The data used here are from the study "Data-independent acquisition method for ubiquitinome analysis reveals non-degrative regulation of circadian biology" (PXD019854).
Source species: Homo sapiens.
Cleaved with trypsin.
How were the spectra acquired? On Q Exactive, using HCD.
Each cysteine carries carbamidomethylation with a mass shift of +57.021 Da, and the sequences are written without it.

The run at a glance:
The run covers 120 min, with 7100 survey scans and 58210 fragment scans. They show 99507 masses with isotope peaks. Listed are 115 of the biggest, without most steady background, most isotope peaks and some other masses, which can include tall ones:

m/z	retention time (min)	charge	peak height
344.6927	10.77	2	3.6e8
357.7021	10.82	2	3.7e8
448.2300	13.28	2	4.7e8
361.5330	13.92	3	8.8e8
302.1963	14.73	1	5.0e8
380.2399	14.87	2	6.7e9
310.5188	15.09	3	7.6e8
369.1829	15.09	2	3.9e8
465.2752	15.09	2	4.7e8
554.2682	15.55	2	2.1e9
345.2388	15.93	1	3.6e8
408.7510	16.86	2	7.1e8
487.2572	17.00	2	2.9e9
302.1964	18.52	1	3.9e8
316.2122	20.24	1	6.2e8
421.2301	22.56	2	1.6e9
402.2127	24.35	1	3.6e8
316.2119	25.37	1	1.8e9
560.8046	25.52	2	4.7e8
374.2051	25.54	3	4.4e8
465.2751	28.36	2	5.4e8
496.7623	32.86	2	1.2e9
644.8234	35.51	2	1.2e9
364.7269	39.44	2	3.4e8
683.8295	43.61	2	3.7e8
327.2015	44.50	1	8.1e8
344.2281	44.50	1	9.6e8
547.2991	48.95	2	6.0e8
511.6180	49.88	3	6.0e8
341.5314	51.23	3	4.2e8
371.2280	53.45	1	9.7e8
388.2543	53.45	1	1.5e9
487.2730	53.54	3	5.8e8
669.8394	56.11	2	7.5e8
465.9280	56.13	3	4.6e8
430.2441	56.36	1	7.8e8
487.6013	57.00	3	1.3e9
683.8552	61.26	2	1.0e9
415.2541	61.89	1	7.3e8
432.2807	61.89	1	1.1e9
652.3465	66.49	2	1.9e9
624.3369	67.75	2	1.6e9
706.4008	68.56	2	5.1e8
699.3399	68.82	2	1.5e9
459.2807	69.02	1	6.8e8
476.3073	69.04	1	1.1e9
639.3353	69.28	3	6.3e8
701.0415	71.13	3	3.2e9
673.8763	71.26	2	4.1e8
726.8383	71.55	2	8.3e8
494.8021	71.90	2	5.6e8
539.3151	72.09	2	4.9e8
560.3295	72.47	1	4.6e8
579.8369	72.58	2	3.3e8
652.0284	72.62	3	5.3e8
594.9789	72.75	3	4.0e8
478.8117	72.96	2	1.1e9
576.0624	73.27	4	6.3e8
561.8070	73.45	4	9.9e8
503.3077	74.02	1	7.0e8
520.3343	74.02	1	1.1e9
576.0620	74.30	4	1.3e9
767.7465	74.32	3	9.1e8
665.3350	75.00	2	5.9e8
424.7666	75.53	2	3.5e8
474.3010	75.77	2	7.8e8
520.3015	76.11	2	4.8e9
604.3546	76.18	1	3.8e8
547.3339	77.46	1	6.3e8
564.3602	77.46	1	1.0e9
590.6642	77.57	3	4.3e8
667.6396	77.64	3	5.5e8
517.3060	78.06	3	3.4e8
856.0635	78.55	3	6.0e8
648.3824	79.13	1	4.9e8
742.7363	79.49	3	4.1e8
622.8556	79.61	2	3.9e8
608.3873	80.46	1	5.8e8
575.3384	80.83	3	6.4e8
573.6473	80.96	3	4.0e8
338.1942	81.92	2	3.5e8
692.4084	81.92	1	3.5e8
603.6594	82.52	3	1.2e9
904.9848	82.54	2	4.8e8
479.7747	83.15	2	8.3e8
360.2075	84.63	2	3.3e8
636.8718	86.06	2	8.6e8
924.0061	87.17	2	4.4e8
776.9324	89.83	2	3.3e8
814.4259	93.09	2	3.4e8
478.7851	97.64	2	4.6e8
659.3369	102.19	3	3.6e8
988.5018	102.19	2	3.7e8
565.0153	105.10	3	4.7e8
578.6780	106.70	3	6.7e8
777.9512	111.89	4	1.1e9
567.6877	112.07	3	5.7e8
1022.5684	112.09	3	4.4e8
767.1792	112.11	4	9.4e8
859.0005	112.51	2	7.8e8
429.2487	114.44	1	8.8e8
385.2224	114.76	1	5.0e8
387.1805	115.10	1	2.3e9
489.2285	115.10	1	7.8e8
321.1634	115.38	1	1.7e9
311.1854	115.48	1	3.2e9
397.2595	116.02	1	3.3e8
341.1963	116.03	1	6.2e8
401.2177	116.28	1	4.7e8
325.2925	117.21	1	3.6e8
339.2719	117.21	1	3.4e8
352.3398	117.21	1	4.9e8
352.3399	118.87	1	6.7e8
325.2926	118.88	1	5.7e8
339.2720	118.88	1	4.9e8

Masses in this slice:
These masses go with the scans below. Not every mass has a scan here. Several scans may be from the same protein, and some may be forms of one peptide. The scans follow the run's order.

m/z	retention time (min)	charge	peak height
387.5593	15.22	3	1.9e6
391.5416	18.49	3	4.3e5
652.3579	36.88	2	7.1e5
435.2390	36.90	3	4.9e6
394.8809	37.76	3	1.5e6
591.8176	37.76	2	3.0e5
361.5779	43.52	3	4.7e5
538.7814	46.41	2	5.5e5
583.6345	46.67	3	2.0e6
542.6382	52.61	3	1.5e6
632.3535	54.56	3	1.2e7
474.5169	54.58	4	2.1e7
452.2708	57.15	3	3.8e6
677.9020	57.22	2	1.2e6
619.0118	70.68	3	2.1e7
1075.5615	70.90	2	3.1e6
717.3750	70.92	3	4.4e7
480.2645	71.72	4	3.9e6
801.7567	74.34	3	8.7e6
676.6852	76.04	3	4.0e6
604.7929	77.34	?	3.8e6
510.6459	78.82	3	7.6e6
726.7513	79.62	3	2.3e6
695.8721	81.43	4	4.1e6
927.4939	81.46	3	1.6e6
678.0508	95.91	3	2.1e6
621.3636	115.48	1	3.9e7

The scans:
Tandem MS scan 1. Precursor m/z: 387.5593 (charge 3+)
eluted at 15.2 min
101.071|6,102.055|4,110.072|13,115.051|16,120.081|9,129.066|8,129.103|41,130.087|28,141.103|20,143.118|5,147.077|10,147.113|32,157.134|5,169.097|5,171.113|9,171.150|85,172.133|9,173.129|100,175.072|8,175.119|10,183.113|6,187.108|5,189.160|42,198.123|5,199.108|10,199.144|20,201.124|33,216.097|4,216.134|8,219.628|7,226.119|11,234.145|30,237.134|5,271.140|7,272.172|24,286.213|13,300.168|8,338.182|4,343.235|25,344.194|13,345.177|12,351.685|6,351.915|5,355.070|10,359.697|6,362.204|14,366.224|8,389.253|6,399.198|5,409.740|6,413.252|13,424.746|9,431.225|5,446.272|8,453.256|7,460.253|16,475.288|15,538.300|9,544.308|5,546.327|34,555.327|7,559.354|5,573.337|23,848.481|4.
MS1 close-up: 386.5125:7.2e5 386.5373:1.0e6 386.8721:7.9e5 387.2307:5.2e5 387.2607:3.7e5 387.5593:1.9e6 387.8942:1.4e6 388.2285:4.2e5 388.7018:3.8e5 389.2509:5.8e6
Assignments: 147.113 -> y1 +K, 234.145 -> y2 +S, 362.204 -> y3 +Q, 475.288 -> y4 +I, 546.327 -> y5 +A, 199.144 -> b2 +VV, 129.103 -> y1-18, 130.087 -> y1-17, 216.134 -> y2-18, 344.194 -> y3-18, 345.177 -> y3-17, 171.150 -> a2, 555.327 -> K(gg)AIQ internal, 101.071 -> imm(Q)
Sequence: VVSSK(gg)AIQSK (almost certain)
From: Probable E3 ubiquitin-protein ligase HERC1 (HERC1, Q15751)

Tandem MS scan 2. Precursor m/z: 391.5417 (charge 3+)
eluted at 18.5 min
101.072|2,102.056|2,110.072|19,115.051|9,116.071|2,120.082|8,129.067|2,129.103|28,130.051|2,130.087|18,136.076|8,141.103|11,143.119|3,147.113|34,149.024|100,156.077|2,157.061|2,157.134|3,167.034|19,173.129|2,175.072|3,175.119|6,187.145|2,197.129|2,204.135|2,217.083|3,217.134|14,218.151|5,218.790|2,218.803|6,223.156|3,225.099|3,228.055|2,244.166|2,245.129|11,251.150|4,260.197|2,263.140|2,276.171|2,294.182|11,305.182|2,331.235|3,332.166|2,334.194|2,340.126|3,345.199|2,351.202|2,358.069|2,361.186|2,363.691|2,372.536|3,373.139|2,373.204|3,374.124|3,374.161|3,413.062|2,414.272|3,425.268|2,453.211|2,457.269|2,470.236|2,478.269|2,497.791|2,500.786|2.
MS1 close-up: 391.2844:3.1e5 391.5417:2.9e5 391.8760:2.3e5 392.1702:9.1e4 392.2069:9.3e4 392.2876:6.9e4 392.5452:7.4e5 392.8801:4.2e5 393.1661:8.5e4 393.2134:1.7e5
Assignments: 147.113 -> y1 +K, 218.151 -> y2 +A, 331.235 -> y3 +L, 478.269 -> y4 +M(ox), 340.126 -> b3 +DSH, 453.211 -> b4 +L, 129.103 -> y1-18, 130.087 -> y1-17, 414.272 -> y4-64, 175.072 -> a2, 332.166 -> M(ox)LA internal, 110.072 -> imm(H)
Sequence: DSHLK(gg)M(ox)LAK (almost certain)
From: Ankyrin repeat domain-containing protein 27 (ANKRD27, Q96NW4)

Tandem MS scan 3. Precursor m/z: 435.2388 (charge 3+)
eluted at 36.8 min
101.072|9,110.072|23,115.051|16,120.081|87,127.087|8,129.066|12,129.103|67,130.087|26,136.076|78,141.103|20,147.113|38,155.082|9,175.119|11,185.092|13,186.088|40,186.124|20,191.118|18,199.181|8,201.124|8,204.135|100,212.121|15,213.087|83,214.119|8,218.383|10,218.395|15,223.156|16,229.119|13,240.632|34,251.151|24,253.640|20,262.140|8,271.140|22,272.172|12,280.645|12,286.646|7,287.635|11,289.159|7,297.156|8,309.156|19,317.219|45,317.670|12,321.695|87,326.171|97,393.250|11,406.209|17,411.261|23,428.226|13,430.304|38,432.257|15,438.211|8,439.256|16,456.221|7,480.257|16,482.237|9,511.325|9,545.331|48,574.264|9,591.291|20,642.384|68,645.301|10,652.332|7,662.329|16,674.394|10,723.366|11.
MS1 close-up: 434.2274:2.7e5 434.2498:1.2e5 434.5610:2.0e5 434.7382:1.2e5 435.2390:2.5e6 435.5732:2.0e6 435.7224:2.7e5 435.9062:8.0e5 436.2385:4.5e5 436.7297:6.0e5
Assignments: 147.113 -> y1 +K, 204.135 -> y2 +G, 317.219 -> y3 +I, 430.304 -> y4 +L, 545.331 -> y5 +D, 642.384 -> y6 +P, 321.695 -> y6^2, 406.209 -> b2 +YK(gg), 591.291 -> b4 +GQ, 662.329 -> b5 +A, 129.103 -> y1-18, 130.087 -> y1-17, 186.124 -> y2-18, 574.264 -> b4-17, 287.635 -> b4-17^2, 645.301 -> b5-17, 297.156 -> QAP internal, 326.171 -> PDL internal, 428.226 -> K(gg)GQ internal, 439.256 -> PDLI internal, 101.072 -> imm(Q), 136.076 -> imm(Y)
Sequence: YK(gg)GQAPDLIGK (almost certain)
From: Probable E3 ubiquitin-protein ligase HERC1 (HERC1, Q15751)

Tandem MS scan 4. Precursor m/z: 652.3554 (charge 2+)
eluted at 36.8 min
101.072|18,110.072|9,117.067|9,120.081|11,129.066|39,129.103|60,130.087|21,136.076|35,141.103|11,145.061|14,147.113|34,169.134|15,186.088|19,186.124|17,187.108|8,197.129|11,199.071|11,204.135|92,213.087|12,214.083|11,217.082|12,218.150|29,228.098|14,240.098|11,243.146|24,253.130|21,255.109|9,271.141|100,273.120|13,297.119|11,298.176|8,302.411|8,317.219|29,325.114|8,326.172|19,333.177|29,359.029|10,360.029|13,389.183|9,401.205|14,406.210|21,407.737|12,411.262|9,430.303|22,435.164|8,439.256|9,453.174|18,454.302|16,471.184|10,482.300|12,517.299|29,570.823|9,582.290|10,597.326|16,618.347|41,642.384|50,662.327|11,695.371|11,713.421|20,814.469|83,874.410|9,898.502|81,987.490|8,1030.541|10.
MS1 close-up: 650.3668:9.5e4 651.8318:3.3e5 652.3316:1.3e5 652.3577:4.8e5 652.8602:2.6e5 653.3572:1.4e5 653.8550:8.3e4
Same neutral mass as scan 3, at another charge and at about the same time. The peaks in common include scan 3's b2, b5, y1, y2, y3, y4 and y6.
Assignments: 147.113 -> y1 +K, 204.135 -> y2 +G, 317.219 -> y3 +I, 430.303 -> y4 +L, 642.384 -> y6 +PD, 713.421 -> y7 +A, 898.502 -> y9 +GQ, 570.823 -> y10^2 +K(gg), 406.210 -> b2 +YK(gg), 662.327 -> b5 +GQA, 874.410 -> b7 +PD, 987.490 -> b8 +L, 129.103 -> y1-18, 130.087 -> y1-17, 186.124 -> y2-18, 187.108 -> y2-17, 389.183 -> b2-17, 326.172 -> PDL internal, 439.256 -> PDLI internal, 101.072 -> imm(Q), 136.076 -> imm(Y)
Sequence: YK(gg)GQAPDLIGK (almost certain)
From: Probable E3 ubiquitin-protein ligase HERC1 (HERC1, Q15751)

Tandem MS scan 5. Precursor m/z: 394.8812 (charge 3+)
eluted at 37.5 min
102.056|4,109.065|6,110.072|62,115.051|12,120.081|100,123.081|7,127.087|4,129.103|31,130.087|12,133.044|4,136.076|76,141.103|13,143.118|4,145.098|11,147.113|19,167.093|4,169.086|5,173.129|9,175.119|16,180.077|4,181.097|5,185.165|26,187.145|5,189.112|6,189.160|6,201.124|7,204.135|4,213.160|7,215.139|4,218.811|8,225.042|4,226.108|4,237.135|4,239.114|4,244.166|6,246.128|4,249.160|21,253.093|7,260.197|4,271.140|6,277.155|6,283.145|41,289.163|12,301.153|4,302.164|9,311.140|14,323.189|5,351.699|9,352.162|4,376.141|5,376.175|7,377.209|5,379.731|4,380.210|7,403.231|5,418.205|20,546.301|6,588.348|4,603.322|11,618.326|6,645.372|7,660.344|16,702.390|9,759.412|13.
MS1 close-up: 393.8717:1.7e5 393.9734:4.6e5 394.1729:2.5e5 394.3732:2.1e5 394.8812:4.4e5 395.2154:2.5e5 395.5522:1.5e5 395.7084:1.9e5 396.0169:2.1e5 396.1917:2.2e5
Assignments: 175.119 -> y1 +R, 289.163 -> y2 +N, 418.205 -> y3 +E, 660.344 -> y4 +K(gg), 759.412 -> y5 +V, 380.210 -> y5^2, 311.140 -> b2 +FY, 283.145 -> a2, 185.165 -> IV-28 internal, 213.160 -> IV internal, 249.160 -> YI-28 internal, 277.155 -> YI internal, 102.056 -> imm(E), 120.081 -> imm(F), 136.076 -> imm(Y)
Sequence: FYIVK(gg)ENR (almost certain)
From: Probable E3 ubiquitin-protein ligase HERC1 (HERC1, Q15751)

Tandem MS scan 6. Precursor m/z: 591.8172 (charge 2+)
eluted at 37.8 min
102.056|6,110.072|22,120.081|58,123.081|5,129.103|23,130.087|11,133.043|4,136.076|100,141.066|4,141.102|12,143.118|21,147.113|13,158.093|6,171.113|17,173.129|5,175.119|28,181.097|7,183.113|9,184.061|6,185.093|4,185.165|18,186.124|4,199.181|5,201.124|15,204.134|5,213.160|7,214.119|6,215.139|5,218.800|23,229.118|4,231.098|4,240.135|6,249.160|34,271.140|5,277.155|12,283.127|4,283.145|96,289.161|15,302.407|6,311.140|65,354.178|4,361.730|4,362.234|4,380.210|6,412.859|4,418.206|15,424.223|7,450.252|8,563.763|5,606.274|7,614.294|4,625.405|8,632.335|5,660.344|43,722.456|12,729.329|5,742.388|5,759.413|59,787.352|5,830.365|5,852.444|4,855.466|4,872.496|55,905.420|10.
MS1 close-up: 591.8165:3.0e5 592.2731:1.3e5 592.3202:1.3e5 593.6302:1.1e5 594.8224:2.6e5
Same neutral mass as scan 5, at another charge and at about the same time. Shared peaks include that scan's b2, y1, y2, y3, y4, y5 and y5^2.
Assignments: 175.119 -> y1 +R, 289.161 -> y2 +N, 418.206 -> y3 +E, 660.344 -> y4 +K(gg), 759.413 -> y5 +V, 380.210 -> y5^2, 872.496 -> y6 +I, 311.140 -> b2 +FY, 424.223 -> b3 +I, 158.093 -> y1-17, 742.388 -> y5-17, 855.466 -> y6-17, 283.145 -> a2, 185.165 -> IV-28 internal, 213.160 -> IV internal, 249.160 -> YI-28 internal, 277.155 -> YI internal, 102.056 -> imm(E), 120.081 -> imm(F), 136.076 -> imm(Y)
Sequence: FYIVK(gg)ENR (almost certain)
From: Probable E3 ubiquitin-protein ligase HERC1 (HERC1, Q15751)

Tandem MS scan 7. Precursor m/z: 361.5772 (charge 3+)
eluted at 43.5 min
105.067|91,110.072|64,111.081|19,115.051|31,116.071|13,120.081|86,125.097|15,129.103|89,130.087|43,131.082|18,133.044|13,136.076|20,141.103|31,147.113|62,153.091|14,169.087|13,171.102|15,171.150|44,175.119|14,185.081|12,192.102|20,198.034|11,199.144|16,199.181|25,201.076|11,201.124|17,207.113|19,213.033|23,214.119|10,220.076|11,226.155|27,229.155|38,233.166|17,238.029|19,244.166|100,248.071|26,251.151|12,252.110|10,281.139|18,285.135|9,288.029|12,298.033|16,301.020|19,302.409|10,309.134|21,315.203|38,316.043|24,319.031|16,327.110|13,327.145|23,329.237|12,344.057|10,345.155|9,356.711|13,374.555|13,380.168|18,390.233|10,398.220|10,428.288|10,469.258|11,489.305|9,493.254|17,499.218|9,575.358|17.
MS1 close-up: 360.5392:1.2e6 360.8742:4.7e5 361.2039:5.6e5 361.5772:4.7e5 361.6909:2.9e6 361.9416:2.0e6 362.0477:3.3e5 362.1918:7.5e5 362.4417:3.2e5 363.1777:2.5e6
Assignments: none made
Sequence: unassigned

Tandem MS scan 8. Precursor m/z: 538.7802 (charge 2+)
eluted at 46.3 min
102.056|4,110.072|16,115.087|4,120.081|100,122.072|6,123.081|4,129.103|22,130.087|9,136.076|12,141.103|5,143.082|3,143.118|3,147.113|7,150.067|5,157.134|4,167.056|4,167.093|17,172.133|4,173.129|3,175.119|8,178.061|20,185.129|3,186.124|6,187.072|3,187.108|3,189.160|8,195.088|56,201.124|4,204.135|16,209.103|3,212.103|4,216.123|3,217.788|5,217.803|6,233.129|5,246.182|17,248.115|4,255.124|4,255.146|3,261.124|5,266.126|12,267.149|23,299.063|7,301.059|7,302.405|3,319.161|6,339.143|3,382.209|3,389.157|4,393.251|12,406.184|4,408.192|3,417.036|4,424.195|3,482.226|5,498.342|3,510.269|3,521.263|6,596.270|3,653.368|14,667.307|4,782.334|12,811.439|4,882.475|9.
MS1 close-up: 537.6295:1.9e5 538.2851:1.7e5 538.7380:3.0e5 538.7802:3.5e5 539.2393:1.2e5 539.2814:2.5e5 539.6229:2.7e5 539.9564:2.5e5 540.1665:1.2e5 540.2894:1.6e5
Assignments: none made
Sequence: no confident match

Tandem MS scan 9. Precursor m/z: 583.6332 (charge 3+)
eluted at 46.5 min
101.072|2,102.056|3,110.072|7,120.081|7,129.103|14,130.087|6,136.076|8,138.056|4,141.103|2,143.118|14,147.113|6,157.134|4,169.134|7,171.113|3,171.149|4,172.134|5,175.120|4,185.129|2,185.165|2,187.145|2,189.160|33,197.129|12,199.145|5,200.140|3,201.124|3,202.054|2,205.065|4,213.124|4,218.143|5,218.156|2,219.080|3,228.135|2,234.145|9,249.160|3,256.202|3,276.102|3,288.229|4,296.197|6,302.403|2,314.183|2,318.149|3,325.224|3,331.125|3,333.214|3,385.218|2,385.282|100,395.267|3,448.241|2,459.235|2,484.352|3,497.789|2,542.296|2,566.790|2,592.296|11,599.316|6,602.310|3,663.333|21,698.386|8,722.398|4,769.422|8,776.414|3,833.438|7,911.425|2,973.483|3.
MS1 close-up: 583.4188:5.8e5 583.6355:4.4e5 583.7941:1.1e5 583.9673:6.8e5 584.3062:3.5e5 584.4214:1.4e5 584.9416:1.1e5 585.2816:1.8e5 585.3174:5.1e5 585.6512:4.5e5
Assignments: 147.113 -> y1 +K, 234.145 -> y2 +S, 333.214 -> y3 +V, 448.241 -> y4 +D, 592.296 -> y6 +GS, 663.333 -> y7 +A, 776.414 -> y8 +I, 833.438 -> y9 +G, 314.183 -> b2 +K(gg)A, 542.296 -> b4 +DI, 599.316 -> b5 +G, 698.386 -> b6 +V, 769.422 -> b7 +A, 385.218 -> b7^2, 973.483 -> b9 +M(ox)G, 129.103 -> y1-18, 130.087 -> y1-17, 566.790 -> y12-18^2, 228.135 -> GVA internal, 276.102 -> AM(ox)G internal, 318.149 -> VAM(ox) internal, 331.125 -> AGSD internal
Sequence: K(gg)ADIGVAM(ox)GIAGSDVSK (almost certain)
From: Sodium/potassium-transporting ATPase subunit alpha-1 (ATP1A1, P05023) (or a close relative)

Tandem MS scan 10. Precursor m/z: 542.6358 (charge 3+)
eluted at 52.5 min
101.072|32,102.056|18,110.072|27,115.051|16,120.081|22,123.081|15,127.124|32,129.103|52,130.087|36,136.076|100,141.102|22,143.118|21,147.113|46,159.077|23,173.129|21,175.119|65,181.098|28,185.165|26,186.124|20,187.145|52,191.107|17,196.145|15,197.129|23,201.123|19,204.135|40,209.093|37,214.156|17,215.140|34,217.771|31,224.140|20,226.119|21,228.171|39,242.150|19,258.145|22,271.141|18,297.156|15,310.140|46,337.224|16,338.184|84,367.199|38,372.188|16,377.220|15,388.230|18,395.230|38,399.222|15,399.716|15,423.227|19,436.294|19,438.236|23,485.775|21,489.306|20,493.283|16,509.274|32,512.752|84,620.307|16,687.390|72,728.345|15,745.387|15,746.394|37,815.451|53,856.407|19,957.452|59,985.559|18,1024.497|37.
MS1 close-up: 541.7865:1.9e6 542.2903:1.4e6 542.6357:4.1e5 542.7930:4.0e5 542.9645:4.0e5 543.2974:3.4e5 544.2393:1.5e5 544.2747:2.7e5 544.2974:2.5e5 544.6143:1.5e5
Assignments: 175.119 -> y1 +R, 388.230 -> y3 +NV, 687.390 -> y5 +GK(gg), 815.451 -> y6 +Q, 985.559 -> y8 +GL, 493.283 -> y8^2, 399.716 -> y6-17^2, 209.093 -> b2-18, 310.140 -> b3-18, 423.227 -> b4-18, 102.056 -> a1, 101.072 -> imm(Q)
Sequence: EPTLVTGLQGK(gg)NVR (highly likely)
From: Probable E3 ubiquitin-protein ligase HERC1 (HERC1, Q15751)

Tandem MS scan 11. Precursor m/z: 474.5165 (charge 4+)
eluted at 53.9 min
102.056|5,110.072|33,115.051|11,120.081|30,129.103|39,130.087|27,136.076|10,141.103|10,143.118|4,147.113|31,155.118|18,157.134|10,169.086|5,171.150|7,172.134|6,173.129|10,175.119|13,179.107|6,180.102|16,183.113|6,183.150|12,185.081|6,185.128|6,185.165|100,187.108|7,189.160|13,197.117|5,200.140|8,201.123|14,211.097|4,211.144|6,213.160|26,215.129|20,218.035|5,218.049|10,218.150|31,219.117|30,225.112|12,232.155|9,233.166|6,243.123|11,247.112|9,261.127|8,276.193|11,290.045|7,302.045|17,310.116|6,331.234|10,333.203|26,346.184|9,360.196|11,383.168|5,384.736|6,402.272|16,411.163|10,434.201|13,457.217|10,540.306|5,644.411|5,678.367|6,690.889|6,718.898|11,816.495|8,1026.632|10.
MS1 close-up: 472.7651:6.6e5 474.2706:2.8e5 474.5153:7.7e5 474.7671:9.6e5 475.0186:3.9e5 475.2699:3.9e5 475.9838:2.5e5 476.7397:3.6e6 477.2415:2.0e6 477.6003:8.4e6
Assignments: 147.113 -> y1 +K, 218.150 -> y2 +A, 331.234 -> y3 +I, 402.272 -> y4 +A, 644.411 -> y5 +K(gg), 816.495 -> y7 +TA, 1026.632 -> y9 +PI, 718.898 -> y13^2, 213.160 -> b2 +VI, 360.196 -> b3 +M(ox), 129.103 -> y1-18, 130.087 -> y1-17, 200.140 -> y2-18, 201.123 -> y2-17, 185.165 -> a2, 310.116 -> GDH internal, 411.163 -> TGDH internal, 110.072 -> imm(H)
Sequence: VIM(ox)VTGDHPITAK(gg)AIAK (almost certain)
From: Sodium/potassium-transporting ATPase subunit alpha-1 (ATP1A1, P05023) (or a close relative)

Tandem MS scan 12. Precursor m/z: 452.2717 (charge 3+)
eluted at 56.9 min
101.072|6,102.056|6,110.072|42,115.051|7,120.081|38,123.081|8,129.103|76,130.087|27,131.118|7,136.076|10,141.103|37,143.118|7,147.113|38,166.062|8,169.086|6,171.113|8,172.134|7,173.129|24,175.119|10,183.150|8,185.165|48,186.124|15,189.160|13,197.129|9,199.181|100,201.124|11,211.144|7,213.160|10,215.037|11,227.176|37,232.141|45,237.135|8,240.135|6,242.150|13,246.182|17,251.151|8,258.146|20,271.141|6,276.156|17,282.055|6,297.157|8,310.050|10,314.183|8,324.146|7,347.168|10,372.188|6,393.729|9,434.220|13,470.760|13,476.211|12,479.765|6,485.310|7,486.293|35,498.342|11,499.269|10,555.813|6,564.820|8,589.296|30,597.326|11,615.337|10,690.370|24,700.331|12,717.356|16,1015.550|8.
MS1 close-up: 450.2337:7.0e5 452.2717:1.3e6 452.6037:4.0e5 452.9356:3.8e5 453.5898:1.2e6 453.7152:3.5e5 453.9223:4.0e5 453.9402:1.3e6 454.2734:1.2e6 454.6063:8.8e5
Assignments: 147.113 -> y1 +K, 276.156 -> y2 +E, 486.293 -> y4 +PL, 615.337 -> y5 +E, 479.765 -> y7^2 +TK(gg), 1015.550 -> y8 +G, 564.820 -> y9^2 +L, 227.176 -> b2 +LL, 129.103 -> y1-18, 130.087 -> y1-17, 258.146 -> y2-18, 597.326 -> y5-18, 470.760 -> y7-18^2, 499.269 -> y8-18^2, 555.813 -> y9-18^2, 199.181 -> a2, 102.056 -> imm(E)
Sequence: LLLGTK(gg)EPLEK (almost certain)
From: Probable E3 ubiquitin-protein ligase HERC1 (HERC1, Q15751)

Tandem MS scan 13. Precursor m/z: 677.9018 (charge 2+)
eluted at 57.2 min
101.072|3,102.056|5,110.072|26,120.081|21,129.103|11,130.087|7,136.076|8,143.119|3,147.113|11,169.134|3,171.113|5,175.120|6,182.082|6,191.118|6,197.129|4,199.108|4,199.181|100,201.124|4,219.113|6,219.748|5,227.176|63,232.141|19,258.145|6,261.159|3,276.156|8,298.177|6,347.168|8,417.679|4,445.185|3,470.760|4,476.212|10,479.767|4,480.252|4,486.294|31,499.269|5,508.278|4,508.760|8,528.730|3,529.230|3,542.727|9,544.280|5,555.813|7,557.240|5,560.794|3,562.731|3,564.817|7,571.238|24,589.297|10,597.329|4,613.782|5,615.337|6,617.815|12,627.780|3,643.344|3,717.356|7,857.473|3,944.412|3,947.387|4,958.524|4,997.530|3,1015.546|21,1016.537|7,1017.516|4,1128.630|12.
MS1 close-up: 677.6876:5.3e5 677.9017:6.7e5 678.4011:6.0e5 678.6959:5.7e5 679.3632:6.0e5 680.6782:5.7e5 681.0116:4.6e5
Same neutral mass as scan 12, at another charge and at about the same time. Recurring here: that scan's b2, y1, y2, y4, y5, y7^2, y8 and y9^2.
Assignments: 147.113 -> y1 +K, 276.156 -> y2 +E, 486.294 -> y4 +PL, 615.337 -> y5 +E, 857.473 -> y6 +K(gg), 958.524 -> y7 +T, 479.767 -> y7^2, 1015.546 -> y8 +G, 508.278 -> y8^2, 1128.630 -> y9 +L, 564.817 -> y9^2, 227.176 -> b2 +LL, 129.103 -> y1-18, 130.087 -> y1-17, 258.145 -> y2-18, 597.329 -> y5-18, 470.760 -> y7-18^2, 997.530 -> y8-18, 499.269 -> y8-18^2, 555.813 -> y9-18^2, 199.181 -> a2, 143.119 -> LG-28 internal, 171.113 -> LG internal, 102.056 -> imm(E)
Sequence: LLLGTK(gg)EPLEK (almost certain)
From: Probable E3 ubiquitin-protein ligase HERC1 (HERC1, Q15751)

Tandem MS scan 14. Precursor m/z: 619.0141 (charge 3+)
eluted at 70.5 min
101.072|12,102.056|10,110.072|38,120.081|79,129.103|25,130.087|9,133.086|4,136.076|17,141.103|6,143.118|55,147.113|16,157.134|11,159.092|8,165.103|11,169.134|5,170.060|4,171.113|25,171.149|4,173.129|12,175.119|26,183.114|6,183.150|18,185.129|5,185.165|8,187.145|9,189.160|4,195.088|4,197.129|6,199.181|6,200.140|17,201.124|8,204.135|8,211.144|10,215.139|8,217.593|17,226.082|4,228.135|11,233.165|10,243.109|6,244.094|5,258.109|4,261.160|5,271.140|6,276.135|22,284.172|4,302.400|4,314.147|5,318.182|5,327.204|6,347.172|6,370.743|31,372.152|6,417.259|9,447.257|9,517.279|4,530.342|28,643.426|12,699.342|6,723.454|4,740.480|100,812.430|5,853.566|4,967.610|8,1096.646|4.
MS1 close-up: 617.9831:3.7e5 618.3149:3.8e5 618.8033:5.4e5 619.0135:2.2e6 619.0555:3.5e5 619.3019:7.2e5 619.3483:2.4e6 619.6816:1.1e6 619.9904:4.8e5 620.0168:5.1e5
Assignments: 175.119 -> y1 +R, 417.259 -> y2 +K(gg), 530.342 -> y3 +L, 643.426 -> y4 +I, 740.480 -> y5 +P, 370.743 -> y5^2, 853.566 -> y6 +L, 967.610 -> y7 +N, 1096.646 -> y8 +E, 171.113 -> b2 +AV, 318.182 -> b3 +F, 517.279 -> b5 +QA, 723.454 -> y5-17, 143.118 -> a2, 183.150 -> LP-28 internal, 200.140 -> NL-28 internal, 211.144 -> LP internal, 226.082 -> EN-18 internal, 228.135 -> NL internal, 243.109 -> NQ internal, 244.094 -> EN internal, 258.109 -> QE internal, 276.135 -> FQ internal, 314.147 -> QAN internal, 347.172 -> FQA internal, 372.152 -> NQE internal, 101.072 -> imm(Q), 102.056 -> imm(E), 120.081 -> imm(F)
Sequence: AVFQANQENLPILK(gg)R (almost certain)
From: Sodium/potassium-transporting ATPase subunit alpha-1 (ATP1A1, P05023)

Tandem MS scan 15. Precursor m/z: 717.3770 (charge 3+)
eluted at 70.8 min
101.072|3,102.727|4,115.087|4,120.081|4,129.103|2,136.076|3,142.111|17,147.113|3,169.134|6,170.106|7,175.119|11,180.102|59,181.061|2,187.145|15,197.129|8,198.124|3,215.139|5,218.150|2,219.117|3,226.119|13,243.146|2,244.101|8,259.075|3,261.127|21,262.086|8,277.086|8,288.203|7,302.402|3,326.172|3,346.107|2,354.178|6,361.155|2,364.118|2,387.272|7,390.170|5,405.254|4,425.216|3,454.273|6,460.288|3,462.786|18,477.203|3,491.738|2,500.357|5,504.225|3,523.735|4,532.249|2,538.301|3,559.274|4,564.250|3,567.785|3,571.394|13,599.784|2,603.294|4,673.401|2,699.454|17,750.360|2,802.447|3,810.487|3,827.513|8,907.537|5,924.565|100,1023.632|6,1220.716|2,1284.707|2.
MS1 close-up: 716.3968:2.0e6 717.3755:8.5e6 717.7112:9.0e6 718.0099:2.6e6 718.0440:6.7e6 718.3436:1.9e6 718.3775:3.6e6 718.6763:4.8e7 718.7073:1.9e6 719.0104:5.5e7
Assignments: 175.119 -> y1 +R, 288.203 -> y2 +I, 387.272 -> y3 +V, 500.357 -> y4 +L, 571.394 -> y5 +A, 699.454 -> y6 +Q, 827.513 -> y7 +Q, 924.565 -> y8 +P, 462.786 -> y8^2, 1023.632 -> y9 +V, 1284.707 -> y11 +NM(ox), 261.127 -> b2 +IM(ox), 390.170 -> b3 +E, 477.203 -> b4 +S, 564.250 -> b8^2, 810.487 -> y7-17, 907.537 -> y8-17, 454.273 -> y8-17^2, 1220.716 -> y11-64, 197.129 -> b2-64, 326.172 -> b3-64, 198.124 -> PQ-28 internal, 226.119 -> PQ internal, 259.075 -> M(ox)E-18 internal, 262.086 -> NM(ox) internal, 277.086 -> M(ox)E internal, 346.107 -> M(ox)ES-18 internal, 354.178 -> PQQ internal, 361.155 -> NM(ox)V internal, 364.118 -> M(ox)ES internal, 425.216 -> PQQA internal, 504.225 -> K(gg)NM(ox) internal, 538.301 -> PQQAL internal, 603.294 -> K(gg)NM(ox)V internal, 101.072 -> imm(Q), 120.081 -> imm(F)
Sequence: IM(ox)ESFK(gg)NM(ox)VPQQALVIR (almost certain)
From: Sodium/potassium-transporting ATPase subunit alpha-1 (ATP1A1, P05023) (or a close relative)

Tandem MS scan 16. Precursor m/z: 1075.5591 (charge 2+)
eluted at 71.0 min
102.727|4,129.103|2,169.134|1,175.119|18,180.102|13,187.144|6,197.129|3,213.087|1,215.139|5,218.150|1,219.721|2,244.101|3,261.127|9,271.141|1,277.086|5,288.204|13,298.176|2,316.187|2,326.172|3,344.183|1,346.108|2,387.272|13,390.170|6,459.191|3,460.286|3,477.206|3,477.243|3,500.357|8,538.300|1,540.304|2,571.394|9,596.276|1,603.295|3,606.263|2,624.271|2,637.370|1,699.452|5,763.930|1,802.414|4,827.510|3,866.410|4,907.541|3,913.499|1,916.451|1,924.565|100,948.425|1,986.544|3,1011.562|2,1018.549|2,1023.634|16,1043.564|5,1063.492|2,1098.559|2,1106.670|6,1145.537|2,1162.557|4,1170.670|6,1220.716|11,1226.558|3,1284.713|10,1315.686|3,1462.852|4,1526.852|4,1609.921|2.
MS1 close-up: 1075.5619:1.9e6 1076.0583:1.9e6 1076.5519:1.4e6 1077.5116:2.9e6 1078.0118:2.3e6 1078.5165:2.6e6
Same neutral mass as scan 15, in a different charge state and at about the same time. Shared peaks include scan 15's y3, y4, y5, y6, y7, y8, y9 and y11.
Assignments: 175.119 -> y1 +R, 288.204 -> y2 +I, 387.272 -> y3 +V, 500.357 -> y4 +L, 571.394 -> y5 +A, 699.452 -> y6 +Q, 827.510 -> y7 +Q, 924.565 -> y8 +P, 1023.634 -> y9 +V, 1170.670 -> y10 +M(ox), 1284.713 -> y11 +N, 1526.852 -> y12 +K(gg), 763.930 -> y12^2, 261.127 -> b2 +IM(ox), 390.170 -> b3 +E, 477.206 -> b4 +S, 624.271 -> b5 +F, 866.410 -> b6 +K(gg), 1226.558 -> b9 +NM(ox)V, 907.541 -> y8-17, 1106.670 -> y10-64, 1220.716 -> y11-64, 1462.852 -> y12-64, 1609.921 -> y13-64, 197.129 -> b2-64, 326.172 -> b3-64, 459.191 -> b4-18, 606.263 -> b5-18, 802.414 -> b6-64, 916.451 -> b7-64, 1063.492 -> b8-64, 1162.557 -> b9-64, 596.276 -> a5, 1043.564 -> p-64^2, 277.086 -> M(ox)E internal, 477.243 -> SFK(gg) internal, 538.300 -> PQQAL internal, 603.295 -> K(gg)NM(ox)V internal, 637.370 -> PQQALV internal
Sequence: IM(ox)ESFK(gg)NM(ox)VPQQALVIR (almost certain)
From: Sodium/potassium-transporting ATPase subunit alpha-1 (ATP1A1, P05023) (or a close relative)

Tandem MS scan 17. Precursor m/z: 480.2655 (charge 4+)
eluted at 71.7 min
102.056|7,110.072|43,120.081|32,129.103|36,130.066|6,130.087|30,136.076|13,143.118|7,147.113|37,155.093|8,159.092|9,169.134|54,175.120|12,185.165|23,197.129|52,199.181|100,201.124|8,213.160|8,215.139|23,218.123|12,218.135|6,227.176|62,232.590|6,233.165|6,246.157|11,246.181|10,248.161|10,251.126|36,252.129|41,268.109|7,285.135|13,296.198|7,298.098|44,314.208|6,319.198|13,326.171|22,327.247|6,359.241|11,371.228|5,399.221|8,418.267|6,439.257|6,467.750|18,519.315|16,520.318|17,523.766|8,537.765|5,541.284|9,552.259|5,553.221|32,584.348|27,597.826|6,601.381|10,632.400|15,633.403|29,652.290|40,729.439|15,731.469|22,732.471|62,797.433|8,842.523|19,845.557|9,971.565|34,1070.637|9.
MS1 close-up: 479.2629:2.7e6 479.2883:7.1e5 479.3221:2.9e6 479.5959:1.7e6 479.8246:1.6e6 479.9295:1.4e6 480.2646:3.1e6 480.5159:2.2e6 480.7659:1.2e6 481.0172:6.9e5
Assignments: 175.120 -> y1 +R, 246.157 -> y2 +A, 359.241 -> y3 +L, 601.381 -> y4 +K(gg), 729.439 -> y5 +Q, 842.523 -> y6 +L, 971.565 -> y7 +E, 1070.637 -> y8 +V, 584.348 -> y9^2 +P, 298.098 -> b2 +HC, 553.221 -> b5 +PSA, 652.290 -> b6 +V, 232.590 -> b4-18^2, 268.109 -> b5-18^2, 296.198 -> VVP internal, 326.171 -> PVE internal, 439.257 -> PVEL internal, 102.056 -> imm(E), 110.072 -> imm(H)
Sequence: HCPSAVVPVELQK(gg)LAR (almost certain)
From: Constitutive coactivator of PPAR-gamma-like protein 1 (FAM120A, Q9NZB2)
Likely co-fragmented peptide: LLVITVATK (2+, m/z 479.32): 147.113 -> y1, 227.176 -> b2, 248.161 -> y2, 319.198 -> y3, 418.267 -> y4, 519.315 -> y5, 632.400 -> y6, 731.469 -> y7

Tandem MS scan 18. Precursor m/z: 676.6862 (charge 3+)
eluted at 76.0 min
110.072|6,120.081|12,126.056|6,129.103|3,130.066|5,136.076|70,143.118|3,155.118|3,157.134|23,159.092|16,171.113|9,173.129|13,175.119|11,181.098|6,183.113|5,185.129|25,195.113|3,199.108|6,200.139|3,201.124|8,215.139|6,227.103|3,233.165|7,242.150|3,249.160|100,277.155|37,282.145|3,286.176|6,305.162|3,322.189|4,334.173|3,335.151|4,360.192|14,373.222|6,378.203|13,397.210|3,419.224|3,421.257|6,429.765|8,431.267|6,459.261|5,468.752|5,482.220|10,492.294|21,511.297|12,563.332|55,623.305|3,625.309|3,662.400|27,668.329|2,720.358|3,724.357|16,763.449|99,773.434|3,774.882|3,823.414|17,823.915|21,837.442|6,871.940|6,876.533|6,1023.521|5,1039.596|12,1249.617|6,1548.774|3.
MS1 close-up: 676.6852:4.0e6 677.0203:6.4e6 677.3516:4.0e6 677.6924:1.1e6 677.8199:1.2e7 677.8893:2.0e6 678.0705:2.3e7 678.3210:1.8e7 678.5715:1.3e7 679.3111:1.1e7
Assignments: 175.119 -> y1 +R, 335.151 -> y2 +C, 482.220 -> y3 +F, 724.357 -> y4 +K(gg), 837.442 -> y5 +I, 419.224 -> y5^2, 1023.521 -> y6 +W, 1249.617 -> y8 +PE, 625.309 -> y8^2, 1548.774 -> y11 +PTT, 774.882 -> y11^2, 823.414 -> y12^2 +P, 871.940 -> y13^2 +P, 185.129 -> b2 +AL, 286.176 -> b3 +T, 157.134 -> a2, 397.210 -> PPTT internal, 623.305 -> PPTTPE internal, 120.081 -> imm(F), 159.092 -> imm(W), 823.915 -> y12^2 isotope
Sequence: ALTPPPTTPEWIK(gg)FCR (almost certain)
From: Sodium/potassium-transporting ATPase subunit alpha-1 (ATP1A1, P05023)

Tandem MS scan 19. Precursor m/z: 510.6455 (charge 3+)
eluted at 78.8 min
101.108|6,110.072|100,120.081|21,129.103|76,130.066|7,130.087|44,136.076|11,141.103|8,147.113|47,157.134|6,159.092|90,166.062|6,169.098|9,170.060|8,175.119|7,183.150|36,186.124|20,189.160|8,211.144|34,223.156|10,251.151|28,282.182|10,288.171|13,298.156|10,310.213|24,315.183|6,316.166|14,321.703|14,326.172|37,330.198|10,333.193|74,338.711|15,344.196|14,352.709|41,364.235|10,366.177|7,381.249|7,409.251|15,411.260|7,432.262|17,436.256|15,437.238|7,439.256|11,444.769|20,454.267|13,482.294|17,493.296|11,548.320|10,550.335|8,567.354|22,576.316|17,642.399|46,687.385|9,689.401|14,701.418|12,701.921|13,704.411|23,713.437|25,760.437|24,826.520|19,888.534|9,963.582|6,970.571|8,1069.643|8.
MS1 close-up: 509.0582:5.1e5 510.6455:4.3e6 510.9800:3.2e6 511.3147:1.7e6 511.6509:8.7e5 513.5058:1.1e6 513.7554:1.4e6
Assignments: 147.113 -> y1 +K, 333.193 -> y2 +W, 432.262 -> y3 +V, 642.399 -> y5 +PL, 321.703 -> y5^2, 713.437 -> y6 +A, 826.520 -> y7 +L, 963.582 -> y8 +H, 482.294 -> y8^2, 701.418 -> y12^2, 454.267 -> b4, 567.354 -> b5 +L, 704.411 -> b6 +H, 352.709 -> b6^2, 409.251 -> b7^2 +L, 888.534 -> b8 +A, 444.769 -> b8^2, 493.296 -> b9^2 +P, 129.103 -> y1-18, 130.087 -> y1-17, 315.183 -> y2-18, 316.166 -> y2-17, 436.256 -> b4-18, 437.238 -> b4-17, 687.385 -> b6-17, 344.196 -> b6-17^2, 101.108 -> a1, 141.103 -> AP-28 internal, 169.098 -> AP internal, 183.150 -> PL-28 internal, 211.144 -> PL internal, 223.156 -> LH-28 internal, 251.151 -> LH internal, 282.182 -> LAP internal, 310.213 -> PLV internal, 326.172 -> PLD internal, 364.235 -> LHL internal, 366.177 -> DLH internal, 381.249 -> APLV internal, 439.256 -> PLDL internal, 576.316 -> PLDLH internal, 689.401 -> PLDLHL internal, 110.072 -> imm(H), 159.092 -> imm(W), 701.921 -> y12^2 isotope
Sequence: KPLDLHLAPLVWK (almost certain)
From: Probable E3 ubiquitin-protein ligase HERC1 (HERC1, Q15751)

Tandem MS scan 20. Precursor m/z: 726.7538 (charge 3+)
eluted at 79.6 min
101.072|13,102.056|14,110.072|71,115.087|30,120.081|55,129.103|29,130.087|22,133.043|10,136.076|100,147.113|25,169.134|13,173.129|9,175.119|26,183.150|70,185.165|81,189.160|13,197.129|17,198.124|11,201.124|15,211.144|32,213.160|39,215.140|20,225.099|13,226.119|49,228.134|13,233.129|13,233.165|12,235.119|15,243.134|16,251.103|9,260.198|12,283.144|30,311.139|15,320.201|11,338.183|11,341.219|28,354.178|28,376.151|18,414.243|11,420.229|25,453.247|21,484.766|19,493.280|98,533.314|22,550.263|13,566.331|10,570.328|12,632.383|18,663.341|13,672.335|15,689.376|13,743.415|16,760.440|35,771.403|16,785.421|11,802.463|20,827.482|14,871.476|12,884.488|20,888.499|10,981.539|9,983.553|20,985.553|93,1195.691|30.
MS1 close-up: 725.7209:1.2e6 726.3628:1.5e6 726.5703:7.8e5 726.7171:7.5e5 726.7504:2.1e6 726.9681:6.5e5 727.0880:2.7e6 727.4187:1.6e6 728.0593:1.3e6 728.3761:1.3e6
Assignments: 147.113 -> y1 +K, 260.198 -> y2 +L, 420.229 -> y3 +C, 533.314 -> y4 +L, 632.383 -> y5 +V, 760.440 -> y6 +Q, 888.499 -> y7 +Q, 985.553 -> y8 +P, 493.280 -> y8^2, 1195.691 -> y10 +PL, 213.160 -> b2 +LV, 785.421 -> b6, 884.488 -> b7 +V, 983.553 -> b8 +V, 129.103 -> y1-18, 130.087 -> y1-17, 743.415 -> y6-17, 871.476 -> y7-17, 484.766 -> y8-17^2, 185.165 -> a2, 341.219 -> QVL internal, 354.178 -> PQQ internal, 453.247 -> PQQV internal, 566.331 -> PQQVL internal, 570.328 -> K(gg)EVV internal, 101.072 -> imm(Q), 102.056 -> imm(E), 133.043 -> imm(C(cam))
Sequence: LVSNK(gg)EVVPLPQQVLCLK (highly likely)
From: Probable E3 ubiquitin-protein ligase HERC1 (HERC1, Q15751)

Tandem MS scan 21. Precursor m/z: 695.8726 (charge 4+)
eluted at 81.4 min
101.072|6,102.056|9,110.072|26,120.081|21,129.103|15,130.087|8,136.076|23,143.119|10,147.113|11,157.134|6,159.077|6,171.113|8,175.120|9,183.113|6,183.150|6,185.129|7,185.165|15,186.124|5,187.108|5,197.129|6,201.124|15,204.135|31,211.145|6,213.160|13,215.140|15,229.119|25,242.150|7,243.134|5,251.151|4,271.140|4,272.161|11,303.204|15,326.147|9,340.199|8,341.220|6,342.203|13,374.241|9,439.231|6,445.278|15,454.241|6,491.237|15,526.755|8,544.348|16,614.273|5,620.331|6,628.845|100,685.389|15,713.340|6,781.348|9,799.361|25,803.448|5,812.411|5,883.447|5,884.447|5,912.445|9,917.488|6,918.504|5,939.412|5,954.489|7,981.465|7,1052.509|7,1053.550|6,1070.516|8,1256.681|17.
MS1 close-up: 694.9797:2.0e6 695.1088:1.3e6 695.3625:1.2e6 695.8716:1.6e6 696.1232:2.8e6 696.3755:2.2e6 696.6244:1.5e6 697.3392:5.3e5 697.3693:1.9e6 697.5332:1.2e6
Assignments: 147.113 -> y1 +K, 204.135 -> y2 +G, 303.204 -> y3 +V, 374.241 -> y4 +A, 445.278 -> y5 +A, 544.348 -> y6 +V, 803.448 -> y8 +CV, 917.488 -> y9 +N, 1256.681 -> y11 +PK(gg), 628.845 -> y11^2, 685.389 -> y12^2 +I, 326.147 -> b3 +TSH, 439.231 -> b4 +L, 799.361 -> b8, 912.445 -> b9 +I, 1070.516 -> b11 +SA, 129.103 -> y1-18, 130.087 -> y1-17, 186.124 -> y2-18, 187.108 -> y2-17, 620.331 -> y11-17^2, 781.348 -> b8-18, 981.465 -> b10-18, 491.237 -> b10-18^2, 1052.509 -> b11-18, 526.755 -> b11-18^2, 884.447 -> a9, 143.119 -> GI-28 internal, 157.134 -> AL-28 internal, 159.077 -> TG internal, 171.113 -> GI internal, 183.113 -> LS-18 internal, 183.150 -> IP-28 internal, 185.129 -> AL internal, 185.165 -> LV-28 internal, 201.124 -> LS internal, 211.145 -> IP internal, 213.160 -> LV internal, 215.140 -> EI-28 internal, 229.119 -> VE internal, 242.150 -> VAA internal, 243.134 -> EI internal, 251.151 -> HL internal, 272.161 -> TGI internal, 340.199 -> PK(gg) internal, 341.220 -> VVAA internal, 342.203 -> LVE internal, 454.241 -> PK(gg)N internal, 614.273 -> PK(gg)NC internal, 713.340 -> PK(gg)NCV internal, 812.411 -> PK(gg)NCVV internal, 102.056 -> imm(E), 110.072 -> imm(H)
Sequence: TSHLSDTGISALVEIPK(gg)NCVVAAVGK (almost certain)
From: WD repeat-containing protein 41 (WDR41, Q9HAD4)

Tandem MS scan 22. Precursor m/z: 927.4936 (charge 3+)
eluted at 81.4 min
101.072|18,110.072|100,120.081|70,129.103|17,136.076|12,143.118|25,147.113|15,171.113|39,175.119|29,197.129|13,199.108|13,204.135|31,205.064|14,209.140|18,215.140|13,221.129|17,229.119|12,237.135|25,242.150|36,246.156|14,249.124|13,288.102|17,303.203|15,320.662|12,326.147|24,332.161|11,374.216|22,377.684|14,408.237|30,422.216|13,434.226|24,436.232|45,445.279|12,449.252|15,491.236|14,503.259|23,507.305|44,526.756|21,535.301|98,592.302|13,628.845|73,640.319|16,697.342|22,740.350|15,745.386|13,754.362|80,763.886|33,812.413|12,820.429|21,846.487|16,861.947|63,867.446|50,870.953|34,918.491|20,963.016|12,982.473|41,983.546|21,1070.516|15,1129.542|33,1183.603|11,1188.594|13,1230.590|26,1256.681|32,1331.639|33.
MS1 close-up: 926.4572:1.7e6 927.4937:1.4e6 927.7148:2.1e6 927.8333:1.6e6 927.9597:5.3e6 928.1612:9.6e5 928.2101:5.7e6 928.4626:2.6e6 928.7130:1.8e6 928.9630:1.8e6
Same neutral mass as scan 21, at another charge and at about the same time. The peaks in common include scan 21's b3, b11, y1, y2, y3, y5, y11 and y11^2.
Assignments: 147.113 -> y1 +K, 204.135 -> y2 +G, 303.203 -> y3 +V, 445.279 -> y5 +AA, 1256.681 -> y11, 628.845 -> y11^2, 326.147 -> b3 +TSH, 1070.516 -> b11, 1183.603 -> b12 +L, 592.302 -> b12^2, 129.103 -> y1-18, 491.236 -> b10-18^2, 526.756 -> b11-18^2, 242.150 -> VAA internal, 812.413 -> PK(gg)NCVV internal, 110.072 -> imm(H)
Sequence: TSHLSDTGISALVEIPK(gg)NCVVAAVGK (highly likely)
From: WD repeat-containing protein 41 (WDR41, Q9HAD4)
Likely co-fragmented peptide: LGQHVPTLHPTSEELTIAGM(ox)TFTTFDLGGHEQAR (4+, m/z 927.71): 171.113 -> b2, 175.119 -> y1, 246.156 -> y2, 374.216 -> y3, 436.232 -> b4, 503.259 -> y4, 535.301 -> b5, 640.319 -> y5, 697.342 -> y6, 754.362 -> y7, 846.487 -> b8, 867.446 -> y8, 982.473 -> y9, 983.546 -> b9, 1129.542 -> y10, 1230.590 -> y11, 1331.639 -> y12

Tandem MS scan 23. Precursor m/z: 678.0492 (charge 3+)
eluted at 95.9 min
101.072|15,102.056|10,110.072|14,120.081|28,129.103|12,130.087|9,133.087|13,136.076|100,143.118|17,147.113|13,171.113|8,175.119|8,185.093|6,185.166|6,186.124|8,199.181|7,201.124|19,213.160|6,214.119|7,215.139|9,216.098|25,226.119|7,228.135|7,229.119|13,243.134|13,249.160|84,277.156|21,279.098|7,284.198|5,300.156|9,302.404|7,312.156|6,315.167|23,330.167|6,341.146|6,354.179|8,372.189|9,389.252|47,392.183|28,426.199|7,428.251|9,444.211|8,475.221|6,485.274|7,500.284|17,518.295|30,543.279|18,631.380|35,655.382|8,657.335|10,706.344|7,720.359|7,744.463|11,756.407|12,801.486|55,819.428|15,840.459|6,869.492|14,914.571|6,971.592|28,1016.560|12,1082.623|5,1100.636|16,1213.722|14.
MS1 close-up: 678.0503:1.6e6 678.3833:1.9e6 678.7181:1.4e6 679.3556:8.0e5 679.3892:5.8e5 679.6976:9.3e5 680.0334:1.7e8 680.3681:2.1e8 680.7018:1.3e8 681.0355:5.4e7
Assignments: 147.113 -> y1 +K, 389.252 -> y2 +K(gg), 518.295 -> y3 +E, 631.380 -> y4 +I, 744.463 -> y5 +L, 801.486 -> y6 +G, 914.571 -> y7 +I, 971.592 -> y8 +G, 1100.636 -> y9 +E, 1213.722 -> y10 +L, 277.156 -> b2 +IY, 392.183 -> b3 +D, 720.359 -> b6 +ITN, 819.428 -> b7 +V, 129.103 -> y1-18, 130.087 -> y1-17, 500.284 -> y3-18, 1082.623 -> y9-18, 869.492 -> y15-18^2, 249.160 -> a2, 143.118 -> GI-28 internal, 171.113 -> GI internal, 185.166 -> VL-28 internal, 186.124 -> NV-28 internal, 201.124 -> DI-28 internal, 213.160 -> VL internal, 214.119 -> NV internal, 215.139 -> IT internal, 216.098 -> TN internal, 228.135 -> GIG internal, 229.119 -> DI internal, 243.134 -> LE internal, 279.098 -> YD internal, 284.198 -> IGL internal, 300.156 -> LEG internal, 312.156 -> DIT-18 internal, 315.167 -> TNV internal, 330.167 -> DIT internal, 354.179 -> EK(gg)-18 internal, 372.189 -> EK(gg) internal, 428.251 -> ITNV internal, 444.211 -> DITN internal, 485.274 -> IEK(gg) internal, 102.056 -> imm(E), 136.076 -> imm(Y)
Sequence: IYDITNVLEGIGLIEK(gg)K (almost certain)
From: Transcription factor E2F4 (E2F4, Q16254)
Likely co-fragmented peptide: DPQFLVTFFSR (2+, m/z 678.85): 175.119 -> y1, 341.146 -> b3, 657.335 -> y5, 756.407 -> y6, 1016.560 -> y8

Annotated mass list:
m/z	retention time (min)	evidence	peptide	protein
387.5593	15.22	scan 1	VVSSK(gg)AIQSK	HERC1
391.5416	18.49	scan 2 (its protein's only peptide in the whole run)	DSHLK(gg)M(ox)LAK	ANKRD27 (rests on one peptide)
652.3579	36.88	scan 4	YK(gg)GQAPDLIGK	HERC1
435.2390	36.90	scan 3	YK(gg)GQAPDLIGK	HERC1
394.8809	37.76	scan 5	FYIVK(gg)ENR	HERC1
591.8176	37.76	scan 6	FYIVK(gg)ENR	HERC1
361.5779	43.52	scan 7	not assigned	-
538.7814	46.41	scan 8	not assigned	-
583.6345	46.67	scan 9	K(gg)ADIGVAM(ox)GIAGSDVSK	ATP1A1 (or a close relative)
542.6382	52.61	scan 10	EPTLVTGLQGK(gg)NVR	HERC1
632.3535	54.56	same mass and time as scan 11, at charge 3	VIM(ox)VTGDHPITAK(gg)AIAK	ATP1A1 (or a close relative)
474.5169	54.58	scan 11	VIM(ox)VTGDHPITAK(gg)AIAK	ATP1A1 (or a close relative)
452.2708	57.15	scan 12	LLLGTK(gg)EPLEK	HERC1
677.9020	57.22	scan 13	LLLGTK(gg)EPLEK	HERC1
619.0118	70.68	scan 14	AVFQANQENLPILK(gg)R	ATP1A1
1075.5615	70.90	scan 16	IM(ox)ESFK(gg)NM(ox)VPQQALVIR	ATP1A1 (or a close relative)
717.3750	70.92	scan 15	IM(ox)ESFK(gg)NM(ox)VPQQALVIR	ATP1A1 (or a close relative)
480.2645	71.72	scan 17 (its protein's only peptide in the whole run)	HCPSAVVPVELQK(gg)LAR	FAM120A (rests on one peptide)
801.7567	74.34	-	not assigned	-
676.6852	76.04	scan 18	ALTPPPTTPEWIK(gg)FCR	ATP1A1
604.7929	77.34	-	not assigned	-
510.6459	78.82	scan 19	KPLDLHLAPLVWK	HERC1
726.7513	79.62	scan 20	LVSNK(gg)EVVPLPQQVLCLK	HERC1
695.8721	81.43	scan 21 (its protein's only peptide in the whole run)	TSHLSDTGISALVEIPK(gg)NCVVAAVGK	WDR41 (rests on one peptide)
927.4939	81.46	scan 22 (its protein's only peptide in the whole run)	TSHLSDTGISALVEIPK(gg)NCVVAAVGK	WDR41 (rests on one peptide)
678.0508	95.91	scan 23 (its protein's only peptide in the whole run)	IYDITNVLEGIGLIEK(gg)K	E2F4 (rests on one peptide)
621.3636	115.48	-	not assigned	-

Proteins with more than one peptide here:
- Scans 1, 3, 4, 5, 6, 10, 12, 13, 19 and 20: 7 peptides of Probable E3 ubiquitin-protein ligase HERC1 (HERC1, Q15751). These scans cover residues 41-58, 1914-1923, 2076-2083, 3058-3068, 3606-3616, 4333-4346 and 4594-4606 of its 4861 residues.
- Scans 9, 11, 14, 15, 16 and 18: 5 peptides of Sodium/potassium-transporting ATPase subunit alpha-1 (ATP1A1, P05023). These scans cover residues 79-94, 157-173, 431-445, 613-629 and 727-743 of its 1023 residues. 3 of the peptides could also come from a close relative.